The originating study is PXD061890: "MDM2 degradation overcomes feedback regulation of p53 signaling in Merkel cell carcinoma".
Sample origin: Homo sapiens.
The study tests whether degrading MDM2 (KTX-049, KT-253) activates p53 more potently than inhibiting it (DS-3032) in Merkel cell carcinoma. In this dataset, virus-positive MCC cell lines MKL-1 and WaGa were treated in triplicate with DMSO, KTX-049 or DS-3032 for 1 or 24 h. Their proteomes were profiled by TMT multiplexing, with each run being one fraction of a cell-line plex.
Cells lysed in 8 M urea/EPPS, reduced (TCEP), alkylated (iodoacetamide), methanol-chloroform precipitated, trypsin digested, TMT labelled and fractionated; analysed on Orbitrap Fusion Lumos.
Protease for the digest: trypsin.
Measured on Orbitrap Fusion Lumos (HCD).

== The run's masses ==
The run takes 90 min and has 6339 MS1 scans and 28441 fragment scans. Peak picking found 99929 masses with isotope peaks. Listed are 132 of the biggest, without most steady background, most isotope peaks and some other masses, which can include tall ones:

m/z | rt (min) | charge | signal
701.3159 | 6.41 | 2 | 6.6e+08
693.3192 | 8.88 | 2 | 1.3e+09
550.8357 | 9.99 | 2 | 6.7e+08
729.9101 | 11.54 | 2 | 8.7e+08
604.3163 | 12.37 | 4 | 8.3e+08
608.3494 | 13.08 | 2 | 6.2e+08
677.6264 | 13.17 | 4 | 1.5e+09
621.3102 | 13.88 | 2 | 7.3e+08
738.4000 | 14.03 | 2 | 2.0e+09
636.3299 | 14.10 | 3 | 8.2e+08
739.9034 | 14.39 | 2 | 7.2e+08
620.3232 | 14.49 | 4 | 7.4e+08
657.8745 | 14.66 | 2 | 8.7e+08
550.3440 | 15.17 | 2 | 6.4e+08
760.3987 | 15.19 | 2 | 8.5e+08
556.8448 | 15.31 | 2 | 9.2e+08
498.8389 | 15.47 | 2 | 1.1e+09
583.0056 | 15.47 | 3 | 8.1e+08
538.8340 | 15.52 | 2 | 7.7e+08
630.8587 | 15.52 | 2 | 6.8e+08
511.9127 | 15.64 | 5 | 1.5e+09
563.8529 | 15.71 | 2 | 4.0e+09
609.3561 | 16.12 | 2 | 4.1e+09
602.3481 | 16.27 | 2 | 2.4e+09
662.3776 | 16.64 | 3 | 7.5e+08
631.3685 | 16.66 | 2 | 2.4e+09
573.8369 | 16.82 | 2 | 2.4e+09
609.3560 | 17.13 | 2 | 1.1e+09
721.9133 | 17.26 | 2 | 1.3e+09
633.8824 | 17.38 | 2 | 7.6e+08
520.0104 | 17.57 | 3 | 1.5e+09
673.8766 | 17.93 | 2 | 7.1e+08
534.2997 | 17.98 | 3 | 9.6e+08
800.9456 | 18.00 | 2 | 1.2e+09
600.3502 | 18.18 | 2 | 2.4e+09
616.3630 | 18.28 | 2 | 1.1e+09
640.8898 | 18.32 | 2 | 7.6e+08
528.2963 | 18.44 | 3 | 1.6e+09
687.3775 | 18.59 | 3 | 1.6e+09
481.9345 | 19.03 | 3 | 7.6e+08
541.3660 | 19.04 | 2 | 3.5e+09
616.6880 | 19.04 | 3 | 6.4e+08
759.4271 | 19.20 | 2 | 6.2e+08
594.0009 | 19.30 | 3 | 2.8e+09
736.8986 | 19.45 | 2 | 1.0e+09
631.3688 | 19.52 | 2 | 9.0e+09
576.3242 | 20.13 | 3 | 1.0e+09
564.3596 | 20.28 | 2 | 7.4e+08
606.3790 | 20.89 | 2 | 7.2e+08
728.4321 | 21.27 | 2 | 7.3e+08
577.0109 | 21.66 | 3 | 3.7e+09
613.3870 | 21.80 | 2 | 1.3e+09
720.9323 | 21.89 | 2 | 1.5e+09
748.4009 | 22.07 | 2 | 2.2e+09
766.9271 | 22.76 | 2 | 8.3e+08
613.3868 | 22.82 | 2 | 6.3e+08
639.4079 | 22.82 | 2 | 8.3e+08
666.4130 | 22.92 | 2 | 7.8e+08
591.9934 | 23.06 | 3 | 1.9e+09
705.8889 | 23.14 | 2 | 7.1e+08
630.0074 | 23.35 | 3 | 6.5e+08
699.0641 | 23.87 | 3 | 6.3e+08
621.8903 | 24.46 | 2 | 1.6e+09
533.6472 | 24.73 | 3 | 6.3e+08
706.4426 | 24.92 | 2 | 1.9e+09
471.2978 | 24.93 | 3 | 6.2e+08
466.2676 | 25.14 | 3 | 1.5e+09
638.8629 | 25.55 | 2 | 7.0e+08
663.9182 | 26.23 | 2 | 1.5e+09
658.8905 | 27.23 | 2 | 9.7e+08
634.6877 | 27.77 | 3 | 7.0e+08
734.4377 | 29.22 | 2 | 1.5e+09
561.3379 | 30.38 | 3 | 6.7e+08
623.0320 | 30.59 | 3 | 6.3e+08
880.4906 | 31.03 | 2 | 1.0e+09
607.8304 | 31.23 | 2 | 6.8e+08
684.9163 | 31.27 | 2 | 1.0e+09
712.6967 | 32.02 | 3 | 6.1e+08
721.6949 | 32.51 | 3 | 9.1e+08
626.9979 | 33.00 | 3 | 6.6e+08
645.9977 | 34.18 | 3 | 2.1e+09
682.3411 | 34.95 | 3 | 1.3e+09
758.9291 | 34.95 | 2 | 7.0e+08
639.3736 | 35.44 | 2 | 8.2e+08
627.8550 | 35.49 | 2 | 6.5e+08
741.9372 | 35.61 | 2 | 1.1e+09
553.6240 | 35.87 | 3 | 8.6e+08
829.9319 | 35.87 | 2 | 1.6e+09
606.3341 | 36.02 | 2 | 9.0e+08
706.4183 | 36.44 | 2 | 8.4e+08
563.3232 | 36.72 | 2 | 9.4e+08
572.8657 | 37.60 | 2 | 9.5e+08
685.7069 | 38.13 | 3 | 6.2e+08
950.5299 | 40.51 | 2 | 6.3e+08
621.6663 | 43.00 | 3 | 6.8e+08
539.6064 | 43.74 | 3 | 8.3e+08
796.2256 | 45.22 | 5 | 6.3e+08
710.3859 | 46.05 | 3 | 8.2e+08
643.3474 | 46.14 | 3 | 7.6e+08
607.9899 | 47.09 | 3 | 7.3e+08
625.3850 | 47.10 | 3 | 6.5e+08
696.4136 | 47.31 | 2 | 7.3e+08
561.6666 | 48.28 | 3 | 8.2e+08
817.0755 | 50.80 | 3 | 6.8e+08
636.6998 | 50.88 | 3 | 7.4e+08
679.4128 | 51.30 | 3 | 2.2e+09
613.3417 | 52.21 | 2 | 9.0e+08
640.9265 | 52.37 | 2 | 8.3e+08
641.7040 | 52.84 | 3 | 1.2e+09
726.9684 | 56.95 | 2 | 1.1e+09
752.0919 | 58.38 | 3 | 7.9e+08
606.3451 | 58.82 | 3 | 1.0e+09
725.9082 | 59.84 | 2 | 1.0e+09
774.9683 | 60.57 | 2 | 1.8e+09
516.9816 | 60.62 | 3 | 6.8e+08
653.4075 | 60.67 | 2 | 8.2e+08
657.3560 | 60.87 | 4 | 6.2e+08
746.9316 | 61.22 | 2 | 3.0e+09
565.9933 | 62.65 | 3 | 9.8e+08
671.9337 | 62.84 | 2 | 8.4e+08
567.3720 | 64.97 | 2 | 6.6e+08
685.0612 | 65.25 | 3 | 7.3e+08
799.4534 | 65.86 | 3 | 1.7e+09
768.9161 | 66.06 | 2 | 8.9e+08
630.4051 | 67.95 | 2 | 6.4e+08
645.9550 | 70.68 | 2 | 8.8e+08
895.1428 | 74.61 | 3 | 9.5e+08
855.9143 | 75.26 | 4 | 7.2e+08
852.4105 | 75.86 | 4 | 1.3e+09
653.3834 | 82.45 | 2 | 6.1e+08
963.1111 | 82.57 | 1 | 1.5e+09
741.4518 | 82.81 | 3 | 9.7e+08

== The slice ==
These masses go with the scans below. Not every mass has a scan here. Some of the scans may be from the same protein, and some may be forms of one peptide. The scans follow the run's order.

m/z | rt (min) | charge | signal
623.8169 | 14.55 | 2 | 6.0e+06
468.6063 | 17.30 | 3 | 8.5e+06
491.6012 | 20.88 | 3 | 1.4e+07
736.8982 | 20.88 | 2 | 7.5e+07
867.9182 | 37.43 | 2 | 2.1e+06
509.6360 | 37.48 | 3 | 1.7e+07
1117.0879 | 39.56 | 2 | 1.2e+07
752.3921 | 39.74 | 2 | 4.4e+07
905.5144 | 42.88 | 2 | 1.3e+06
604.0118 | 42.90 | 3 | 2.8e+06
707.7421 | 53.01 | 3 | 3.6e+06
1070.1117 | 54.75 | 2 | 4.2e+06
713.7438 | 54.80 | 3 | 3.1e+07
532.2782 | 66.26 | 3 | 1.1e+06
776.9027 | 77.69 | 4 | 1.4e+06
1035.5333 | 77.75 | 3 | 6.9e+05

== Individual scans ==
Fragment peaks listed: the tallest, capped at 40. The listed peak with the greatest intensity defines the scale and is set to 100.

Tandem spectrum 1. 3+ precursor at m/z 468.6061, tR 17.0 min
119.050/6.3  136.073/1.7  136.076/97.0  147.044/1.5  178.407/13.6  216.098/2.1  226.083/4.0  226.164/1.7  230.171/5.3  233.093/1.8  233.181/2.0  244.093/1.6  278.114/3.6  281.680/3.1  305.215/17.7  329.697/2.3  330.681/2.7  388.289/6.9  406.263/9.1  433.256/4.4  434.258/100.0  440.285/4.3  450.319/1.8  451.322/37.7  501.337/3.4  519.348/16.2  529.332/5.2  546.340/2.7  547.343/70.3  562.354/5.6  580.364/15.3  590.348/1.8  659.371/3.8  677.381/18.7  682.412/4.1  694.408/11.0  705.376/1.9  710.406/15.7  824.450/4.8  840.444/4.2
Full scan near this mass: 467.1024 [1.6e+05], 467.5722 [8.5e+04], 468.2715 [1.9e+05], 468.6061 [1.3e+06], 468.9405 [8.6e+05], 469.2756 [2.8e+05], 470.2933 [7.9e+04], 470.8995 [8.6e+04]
Annotated peaks: 451.32 = y1 +K[TMTpro]; 226.16 = y1²⁺; 580.36 = y2 +E; 562.35 = b3 +[TMTpro]-GSL; 677.38 = b4 +D; 824.45 = b5 +F; 281.68 = y2-H2O²⁺; 710.41 = y3-NH3; 659.37 = b4-H2O; 305.22 = intact tag
Peptide: [TMTpro]-GSLDFEK[TMTpro] - 55%; something unlisted - 45%
From: Protocadherin gamma-A11 (PCDHGA11, Q9Y5H2), if the peptide is right

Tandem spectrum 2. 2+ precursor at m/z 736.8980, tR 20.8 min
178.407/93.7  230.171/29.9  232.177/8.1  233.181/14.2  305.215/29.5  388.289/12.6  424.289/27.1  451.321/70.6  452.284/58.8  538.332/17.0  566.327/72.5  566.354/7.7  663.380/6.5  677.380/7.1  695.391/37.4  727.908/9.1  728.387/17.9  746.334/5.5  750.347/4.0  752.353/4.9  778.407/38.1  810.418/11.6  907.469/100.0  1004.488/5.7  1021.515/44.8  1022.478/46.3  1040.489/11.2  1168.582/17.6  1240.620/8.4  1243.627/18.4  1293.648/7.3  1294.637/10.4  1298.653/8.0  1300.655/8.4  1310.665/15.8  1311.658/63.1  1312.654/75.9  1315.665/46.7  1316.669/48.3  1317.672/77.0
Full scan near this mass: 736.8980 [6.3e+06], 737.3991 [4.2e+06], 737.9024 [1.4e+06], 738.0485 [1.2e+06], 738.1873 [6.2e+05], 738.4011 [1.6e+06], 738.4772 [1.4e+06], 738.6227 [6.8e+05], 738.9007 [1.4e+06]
Annotated peaks: 451.32 = y1 +K[TMTpro]; 566.35 = y2 +D; 695.39 = y3 +E; 810.42 = y4 +D; 907.47 = y5 +P; 1021.52 = y6 +N; 452.28 = b1 +[TMTpro]-F; 566.33 = b2 +N; 663.38 = b3 +P; 778.41 = b4 +D; 1022.48 = b6 +ED; 677.38 = y3-H2O; 1004.49 = y6-NH3; 424.29 = a1; 538.33 = a2; 728.39 = p-NH3²⁺; 305.22 = intact tag
Peptide: [TMTpro]-FNPDEDK[TMTpro] - 99%
From: Pre-mRNA-processing factor 17 (CDC40, O60508)

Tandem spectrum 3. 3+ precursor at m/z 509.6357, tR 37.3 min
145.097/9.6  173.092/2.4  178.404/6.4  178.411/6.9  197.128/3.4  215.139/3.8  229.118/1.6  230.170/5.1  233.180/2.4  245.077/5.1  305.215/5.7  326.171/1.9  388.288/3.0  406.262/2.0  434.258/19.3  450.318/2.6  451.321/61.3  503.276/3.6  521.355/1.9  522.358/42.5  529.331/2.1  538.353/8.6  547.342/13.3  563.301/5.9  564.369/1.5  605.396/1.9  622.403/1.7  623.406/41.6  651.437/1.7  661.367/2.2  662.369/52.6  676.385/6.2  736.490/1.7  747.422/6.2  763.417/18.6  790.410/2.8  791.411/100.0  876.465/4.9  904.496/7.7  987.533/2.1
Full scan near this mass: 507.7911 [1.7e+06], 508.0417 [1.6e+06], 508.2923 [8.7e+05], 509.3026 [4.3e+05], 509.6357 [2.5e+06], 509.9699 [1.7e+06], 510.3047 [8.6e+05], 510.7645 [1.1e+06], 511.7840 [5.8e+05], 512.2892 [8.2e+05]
Annotated peaks: 451.32 = y1 +K[TMTpro]; 522.36 = y2 +A; 623.41 = y3 +T; 736.49 = y4 +I; 434.26 = b1 +[TMTpro]-E; 547.34 = b2 +L; 662.37 = b3 +D; 791.41 = b4 +E; 904.50 = b5 +I; 605.40 = y3-H2O; 529.33 = b2-H2O; 987.53 = b6-H2O; 406.26 = a1; 763.42 = a4; 145.10 = TA-CO internal; 173.09 = TA internal; 197.13 = IT-H2O internal; 215.14 = IT internal; 229.12 = LD internal; 245.08 = DE internal; 305.22 = intact tag
Peptide: [TMTpro]-ELDEITAK[TMTpro] - 99%
From: Pre-mRNA-processing factor 17 (CDC40, O60508)

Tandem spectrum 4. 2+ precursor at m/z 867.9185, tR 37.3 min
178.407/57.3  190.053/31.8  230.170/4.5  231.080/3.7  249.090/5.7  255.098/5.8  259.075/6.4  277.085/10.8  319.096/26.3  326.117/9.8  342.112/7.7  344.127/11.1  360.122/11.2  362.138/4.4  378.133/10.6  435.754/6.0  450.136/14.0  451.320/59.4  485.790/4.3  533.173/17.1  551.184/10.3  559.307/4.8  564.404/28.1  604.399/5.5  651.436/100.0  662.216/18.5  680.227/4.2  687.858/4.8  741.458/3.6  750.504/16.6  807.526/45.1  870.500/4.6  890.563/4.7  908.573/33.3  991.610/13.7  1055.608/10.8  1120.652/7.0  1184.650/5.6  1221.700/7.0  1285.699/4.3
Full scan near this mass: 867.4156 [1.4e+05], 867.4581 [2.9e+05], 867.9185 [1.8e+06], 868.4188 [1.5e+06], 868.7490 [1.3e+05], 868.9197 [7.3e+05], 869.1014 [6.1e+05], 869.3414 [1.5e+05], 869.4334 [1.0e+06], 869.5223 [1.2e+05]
Annotated peaks: 451.32 = y1 +K[TMTpro]; 564.40 = y2 +L; 651.44 = y3 +S; 750.50 = y4 +V; 807.53 = y5 +G; 908.57 = y6 +T; 1055.61 = y7 +M[Oxidation]; 1184.65 = y8 +E; 1285.70 = y9 +T; 190.05 = b1 +[Acetyl]-M[Oxidation]; 319.10 = b2 +E; 450.14 = b3 +M; 551.18 = b4 +T; 680.23 = b5 +E; 890.56 = y6-H2O; 991.61 = y7-CH4SO; 1120.65 = y8-CH4SO; 1221.70 = y9-CH4SO; 255.10 = b2-CH4SO; 533.17 = b4-H2O; 662.22 = b5-H2O; 231.08 = M[Oxidation]T-H2O internal; 249.09 = M[Oxidation]T internal; 259.08 = EM[Oxidation]-H2O internal; 277.09 = EM[Oxidation] internal; 344.13 = EMT-H2O internal; 360.12 = TEM[Oxidation]-H2O internal; 362.14 = EMT internal; 378.13 = TEM[Oxidation] internal
Peptide: [Acetyl]-M[Oxidation]EMTEM[Oxidation]TGVSLK[TMTpro] - 99%
From: Pseudouridylate synthase 7 homolog (PUS7, Q96PZ0)

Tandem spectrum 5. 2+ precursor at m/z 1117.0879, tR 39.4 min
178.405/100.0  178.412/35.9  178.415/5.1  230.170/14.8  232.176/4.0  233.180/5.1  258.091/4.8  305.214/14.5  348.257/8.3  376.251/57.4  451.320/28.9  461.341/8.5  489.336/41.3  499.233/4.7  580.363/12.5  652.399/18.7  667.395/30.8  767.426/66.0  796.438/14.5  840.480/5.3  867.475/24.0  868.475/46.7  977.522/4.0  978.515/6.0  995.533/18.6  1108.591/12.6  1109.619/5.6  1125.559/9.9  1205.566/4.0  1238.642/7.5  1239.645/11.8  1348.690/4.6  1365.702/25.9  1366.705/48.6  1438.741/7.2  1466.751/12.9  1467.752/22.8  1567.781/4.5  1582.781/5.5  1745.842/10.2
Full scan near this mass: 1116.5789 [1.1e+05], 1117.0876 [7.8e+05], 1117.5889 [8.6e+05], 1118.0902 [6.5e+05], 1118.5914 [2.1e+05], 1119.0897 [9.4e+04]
Annotated peaks: 451.32 = y1 +K[TMTpro]; 580.36 = y2 +E; 667.40 = y3 +S; 796.44 = y4 +E; 867.48 = y5 +A; 995.53 = y6 +Q; 1365.70 = y9 +PC[Carbamidomethyl]I; 1466.75 = y10 +T; 376.25 = b1 +[TMTpro]-A; 489.34 = b2 +I; 652.40 = b3 +Y; 767.43 = b4 +D; 868.48 = b5 +T; 1125.56 = b7 +PC[Carbamidomethyl]; 1238.64 = b8 +I; 1366.71 = b9 +Q; 977.52 = y6-H2O; 978.52 = y6-NH3; 1348.69 = b9-H2O; 348.26 = a1; 461.34 = a2; 840.48 = a5; 258.09 = PC[Carbamidomethyl] internal; 499.23 = PC[Carbamidomethyl]IQ internal; 305.21 = intact tag; 1467.75 = y10+i
Peptide: [TMTpro]-AIYDTPC[Carbamidomethyl]IQAESEK[TMTpro] - 99%
From: 26S proteasome non-ATPase regulatory subunit 12 (PSMD12, O00232)

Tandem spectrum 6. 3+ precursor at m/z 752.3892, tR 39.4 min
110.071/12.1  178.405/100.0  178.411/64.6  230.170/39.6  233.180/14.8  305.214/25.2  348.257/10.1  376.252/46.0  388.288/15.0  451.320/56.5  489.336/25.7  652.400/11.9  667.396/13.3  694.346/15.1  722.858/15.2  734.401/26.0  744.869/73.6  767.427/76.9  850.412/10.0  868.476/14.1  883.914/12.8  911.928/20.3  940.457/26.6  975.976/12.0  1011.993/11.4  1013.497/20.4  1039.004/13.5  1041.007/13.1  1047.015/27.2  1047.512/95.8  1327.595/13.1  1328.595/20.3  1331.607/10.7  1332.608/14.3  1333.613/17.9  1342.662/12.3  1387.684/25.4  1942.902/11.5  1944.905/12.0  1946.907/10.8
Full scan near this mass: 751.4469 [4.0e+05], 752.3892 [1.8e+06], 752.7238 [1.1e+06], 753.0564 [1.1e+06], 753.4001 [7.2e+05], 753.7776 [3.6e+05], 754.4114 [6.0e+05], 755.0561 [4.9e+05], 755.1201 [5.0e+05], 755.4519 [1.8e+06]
Relative to scan 5, the neutral mass is about 21.98 Da heavier. The peaks in common include that scan's b1, b2, b3, b4, b5, y1 and y3. Moved by the same mass: that scan's y9 to 1387.68.
Annotated peaks: 451.32 = y1 +K[TMTpro]; 667.40 = y3 +SE; 1387.68 = y9; 694.35 = y9²⁺; 744.87 = y10²⁺ +T; 883.91 = y12²⁺ +YD; 940.46 = y13²⁺ +I; 376.25 = b1 +[TMTpro]-A; 489.34 = b2 +I; 652.40 = b3 +Y; 767.43 = b4 +D; 868.48 = b5 +T; 348.26 = a1; 305.21 = intact tag
Peptide: [TMTpro]-AIYDTPC[Carbamidomethyl]IQAESEK[TMTpro] and a sodium ion in place of a proton (+21.982 Da), position not fixed by the fragments - 90%
From: 26S proteasome non-ATPase regulatory subunit 12 (PSMD12, O00232)

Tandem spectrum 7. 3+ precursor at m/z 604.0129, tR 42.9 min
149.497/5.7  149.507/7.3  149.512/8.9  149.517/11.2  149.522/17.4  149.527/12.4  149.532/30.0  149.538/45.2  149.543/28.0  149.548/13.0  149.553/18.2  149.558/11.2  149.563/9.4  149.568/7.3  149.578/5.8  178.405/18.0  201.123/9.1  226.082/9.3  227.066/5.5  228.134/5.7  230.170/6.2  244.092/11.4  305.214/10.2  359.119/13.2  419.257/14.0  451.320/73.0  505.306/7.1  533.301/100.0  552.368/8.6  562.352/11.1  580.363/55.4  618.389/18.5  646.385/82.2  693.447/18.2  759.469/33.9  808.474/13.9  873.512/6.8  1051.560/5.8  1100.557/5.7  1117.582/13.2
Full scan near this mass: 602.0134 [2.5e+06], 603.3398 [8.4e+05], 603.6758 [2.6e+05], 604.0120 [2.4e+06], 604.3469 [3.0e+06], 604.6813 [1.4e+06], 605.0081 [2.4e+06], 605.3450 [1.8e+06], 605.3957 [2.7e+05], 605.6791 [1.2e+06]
Annotated peaks: 451.32 = y1 +K[TMTpro]; 580.36 = y2 +E; 693.45 = y3 +L; 808.47 = y4 +D; 1051.56 = y6 +NE; 419.26 = b1 +[TMTpro]-N; 533.30 = b2 +N; 646.39 = b3 +L; 759.47 = b4 +L; 873.51 = b5 +N; 1117.58 = b7 +ED; 562.35 = y2-H2O; 1100.56 = b7-NH3; 505.31 = a2; 618.39 = a3; 226.08 = NE-H2O internal; 228.13 = NL internal; 244.09 = NE internal; 359.12 = NED internal; 305.21 = intact tag
Peptide: [TMTpro]-NNLLNEDLEK[TMTpro] - 99%
From: Protein kinase C and casein kinase substrate in neurons protein 1 (PACSIN1, Q9BY11)

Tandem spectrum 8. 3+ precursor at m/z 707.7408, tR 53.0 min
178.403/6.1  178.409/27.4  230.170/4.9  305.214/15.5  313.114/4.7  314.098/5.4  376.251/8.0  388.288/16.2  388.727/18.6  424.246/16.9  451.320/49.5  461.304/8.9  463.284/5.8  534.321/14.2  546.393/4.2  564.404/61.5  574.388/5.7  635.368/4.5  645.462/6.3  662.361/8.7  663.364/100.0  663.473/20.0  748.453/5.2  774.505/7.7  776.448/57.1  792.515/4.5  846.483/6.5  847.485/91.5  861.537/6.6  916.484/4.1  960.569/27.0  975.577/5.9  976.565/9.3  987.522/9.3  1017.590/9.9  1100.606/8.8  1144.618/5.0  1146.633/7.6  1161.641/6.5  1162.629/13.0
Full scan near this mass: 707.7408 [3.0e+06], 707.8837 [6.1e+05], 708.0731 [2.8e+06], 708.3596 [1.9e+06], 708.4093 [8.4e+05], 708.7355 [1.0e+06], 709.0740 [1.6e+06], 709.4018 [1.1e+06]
Annotated peaks: 451.32 = y1 +K[TMTpro]; 564.40 = y2 +L; 663.47 = y3 +V; 792.52 = y4 +E; 861.54 = y5 +S[Dehydrated]; 975.58 = y6 +N; 1161.64 = y8 +GE; 376.25 = b1 +[TMTpro]-A; 463.28 = b2 +S; 534.32 = b3 +A; 663.36 = b4 +E; 776.45 = b5 +L; 847.49 = b6 +A; 960.57 = b7 +L; 1017.59 = b8 +G; 1146.63 = b9 +E; 546.39 = y2-H2O; 645.46 = y3-H2O; 774.51 = y4-H2O; 1144.62 = y8-NH3; 635.37 = a4; 748.45 = a5; 313.11 = ENS[Dehydrated] internal; 305.21 = intact tag
Peptide: [TMTpro]-ASAELALGENS[Dehydrated]EVLK[TMTpro] - 80%; [TMTpro]-ASAELALGENSE[Dehydrated]VLK[TMTpro] - 5%
Localization is not certain.
From: Aspartate aminotransferase, mitochondrial (GOT2, P00505)

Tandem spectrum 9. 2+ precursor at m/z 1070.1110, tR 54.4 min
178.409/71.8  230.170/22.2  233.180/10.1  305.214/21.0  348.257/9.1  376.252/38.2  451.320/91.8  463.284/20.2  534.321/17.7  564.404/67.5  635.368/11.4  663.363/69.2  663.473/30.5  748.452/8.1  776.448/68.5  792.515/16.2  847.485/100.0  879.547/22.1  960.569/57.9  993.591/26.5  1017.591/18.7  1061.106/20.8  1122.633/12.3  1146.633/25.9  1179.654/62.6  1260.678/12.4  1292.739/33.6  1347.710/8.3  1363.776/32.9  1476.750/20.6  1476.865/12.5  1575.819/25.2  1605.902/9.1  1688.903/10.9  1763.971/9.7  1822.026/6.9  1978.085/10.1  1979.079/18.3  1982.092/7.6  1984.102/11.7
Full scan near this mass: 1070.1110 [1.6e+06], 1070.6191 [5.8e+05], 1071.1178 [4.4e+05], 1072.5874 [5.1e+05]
Annotated peaks: 451.32 = y1 +K[TMTpro]; 564.40 = y2 +L; 663.47 = y3 +V; 792.52 = y4 +E; 879.55 = y5 +S; 993.59 = y6 +N; 1122.63 = y7 +E; 1179.65 = y8 +G; 1292.74 = y9 +L; 1363.78 = y10 +A; 1476.87 = y11 +L; 1605.90 = y12 +E; 1763.97 = y14 +SA; 376.25 = b1 +[TMTpro]-A; 463.28 = b2 +S; 534.32 = b3 +A; 663.36 = b4 +E; 776.45 = b5 +L; 847.49 = b6 +A; 960.57 = b7 +L; 1017.59 = b8 +G; 1146.63 = b9 +E; 1260.68 = b10 +N; 1347.71 = b11 +S; 1476.75 = b12 +E; 1575.82 = b13 +V; 1688.90 = b14 +L; 348.26 = a1; 635.37 = a4; 748.45 = a5; 1061.11 = p-H2O²⁺; 305.21 = intact tag
Peptide: [TMTpro]-ASAELALGENSEVLK[TMTpro] - 99%
From: Aspartate aminotransferase, mitochondrial (GOT2, P00505)

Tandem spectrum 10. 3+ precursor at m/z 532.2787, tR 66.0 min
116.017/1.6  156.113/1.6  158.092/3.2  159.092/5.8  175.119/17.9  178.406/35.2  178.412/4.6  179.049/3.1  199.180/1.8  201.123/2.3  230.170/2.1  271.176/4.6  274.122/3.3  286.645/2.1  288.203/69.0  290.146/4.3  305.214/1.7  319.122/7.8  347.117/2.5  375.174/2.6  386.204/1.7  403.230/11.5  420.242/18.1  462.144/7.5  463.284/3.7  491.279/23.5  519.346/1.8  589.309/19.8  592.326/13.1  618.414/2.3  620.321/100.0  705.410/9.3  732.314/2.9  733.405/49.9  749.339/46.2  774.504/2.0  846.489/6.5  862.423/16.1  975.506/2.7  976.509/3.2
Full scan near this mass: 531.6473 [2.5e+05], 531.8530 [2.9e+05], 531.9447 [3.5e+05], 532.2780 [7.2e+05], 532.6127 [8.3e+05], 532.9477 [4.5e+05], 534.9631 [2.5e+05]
Annotated peaks: 175.12 = y1 +R; 288.20 = y2 +L; 403.23 = y3 +D; 589.31 = y4 +W; 749.34 = y5 +C[Carbamidomethyl]; 375.17 = y5²⁺; 862.42 = y6 +L; 975.51 = y7 +L; 420.24 = b1 +[TMTpro]-D; 491.28 = b2 +A; 620.32 = b3 +E; 733.41 = b4 +L; 846.49 = b5 +L; 158.09 = y1-NH3; 271.18 = y2-NH3; 386.20 = y3-NH3; 286.65 = y4-NH3²⁺; 732.31 = y5-NH3; 463.28 = a2; 592.33 = a3; 705.41 = a4; 274.12 = LC[Carbamidomethyl] internal; 319.12 = C[Carbamidomethyl]W-CO internal; 347.12 = C[Carbamidomethyl]W internal; 462.14 = C[Carbamidomethyl]WD internal; 159.09 = Imm-W; 305.21 = intact tag; 976.51 = y7+i
Peptide: [TMTpro]-DAELLC[Carbamidomethyl]WDLR - 99%
From: Telomerase Cajal body protein 1 (WRAP53, Q9BUR4)

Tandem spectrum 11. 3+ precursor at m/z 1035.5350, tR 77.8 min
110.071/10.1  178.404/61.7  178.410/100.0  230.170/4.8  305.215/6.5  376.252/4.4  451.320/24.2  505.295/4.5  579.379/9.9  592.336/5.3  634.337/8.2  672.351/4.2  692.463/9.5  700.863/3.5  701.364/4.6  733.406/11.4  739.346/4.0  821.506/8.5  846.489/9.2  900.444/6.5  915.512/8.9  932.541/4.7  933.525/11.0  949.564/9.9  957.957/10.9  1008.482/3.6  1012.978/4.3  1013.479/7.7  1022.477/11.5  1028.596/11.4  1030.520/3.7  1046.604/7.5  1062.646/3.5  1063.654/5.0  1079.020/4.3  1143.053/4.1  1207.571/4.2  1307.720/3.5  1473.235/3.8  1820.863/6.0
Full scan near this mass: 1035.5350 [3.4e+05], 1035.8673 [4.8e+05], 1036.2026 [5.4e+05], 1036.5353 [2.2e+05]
Annotated peaks: 451.32 = y1 +K[TMTpro]; 579.38 = y2 +Q; 692.46 = y3 +L; 821.51 = y4 +E; 949.56 = y5 +Q; 1062.65 = y6 +I; 376.25 = b1 +[TMTpro]-A; 505.30 = b2 +E; 634.34 = b3 +E; 733.41 = b4 +V; 846.49 = b5 +L; 933.53 = b6 +S; 1046.60 = b7 +L; 592.34 = b8²⁺ +H; 672.35 = b9²⁺ +C[Carbamidomethyl]; 700.86 = b10²⁺ +G; 932.54 = y5-NH3; 915.51 = b6-H2O; 1028.60 = b7-H2O; 1012.98 = b15-H2O²⁺; 110.07 = Imm-H; 305.22 = intact tag; 701.36 = b10²⁺+i; 1013.48 = b15-H2O²⁺+i
Peptide: [TMTpro]-AEEVLSLHC[Carbamidomethyl]GPWDDEIQELQK[TMTpro] - 99%
From: Protein-lysine N-methyltransferase SMYD4 (SMYD4, Q8IYR2)

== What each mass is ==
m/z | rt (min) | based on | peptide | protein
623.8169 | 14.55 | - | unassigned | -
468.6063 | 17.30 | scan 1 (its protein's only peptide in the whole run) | [TMTpro]-GSLDFEK[TMTpro] (uncertain) | PCDHGA11, if the peptide is right (rests on one peptide)
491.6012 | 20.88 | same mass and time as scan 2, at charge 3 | [TMTpro]-FNPDEDK[TMTpro] | CDC40
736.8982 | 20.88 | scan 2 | [TMTpro]-FNPDEDK[TMTpro] | CDC40
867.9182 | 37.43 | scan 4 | [Acetyl]-M[Oxidation]EMTEM[Oxidation]TGVSLK[TMTpro] | PUS7
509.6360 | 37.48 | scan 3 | [TMTpro]-ELDEITAK[TMTpro] | CDC40
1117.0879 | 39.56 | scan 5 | [TMTpro]-AIYDTPC[Carbamidomethyl]IQAESEK[TMTpro] | PSMD12
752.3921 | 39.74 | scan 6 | [TMTpro]-AIYDTPC[Carbamidomethyl]IQAESEK[TMTpro], carrying a sodium ion in place of a proton (+21.982 Da) at an undetermined site | PSMD12
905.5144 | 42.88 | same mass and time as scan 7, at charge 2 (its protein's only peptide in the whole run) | [TMTpro]-NNLLNEDLEK[TMTpro] | PACSIN1 (rests on one peptide)
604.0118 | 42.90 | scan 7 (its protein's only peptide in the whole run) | [TMTpro]-NNLLNEDLEK[TMTpro] | PACSIN1 (rests on one peptide)
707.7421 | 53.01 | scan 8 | [TMTpro]-ASAELALGENS[Dehydrated]EVLK[TMTpro] (site uncertain) | GOT2
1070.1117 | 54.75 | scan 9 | [TMTpro]-ASAELALGENSEVLK[TMTpro] | GOT2
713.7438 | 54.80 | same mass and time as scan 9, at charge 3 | [TMTpro]-ASAELALGENSEVLK[TMTpro] | GOT2
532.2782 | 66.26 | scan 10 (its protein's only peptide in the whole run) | [TMTpro]-DAELLC[Carbamidomethyl]WDLR | WRAP53 (rests on one peptide)
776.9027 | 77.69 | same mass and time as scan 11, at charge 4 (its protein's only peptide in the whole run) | [TMTpro]-AEEVLSLHC[Carbamidomethyl]GPWDDEIQELQK[TMTpro] | SMYD4 (rests on one peptide)
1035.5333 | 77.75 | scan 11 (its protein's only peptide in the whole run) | [TMTpro]-AEEVLSLHC[Carbamidomethyl]GPWDDEIQELQK[TMTpro] | SMYD4 (rests on one peptide)

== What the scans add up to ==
- Scans 2 and 3: 2 peptides of Pre-mRNA-processing factor 17 (CDC40, O60508). These scans cover residues 215-222 and 381-387 of its 579 residues.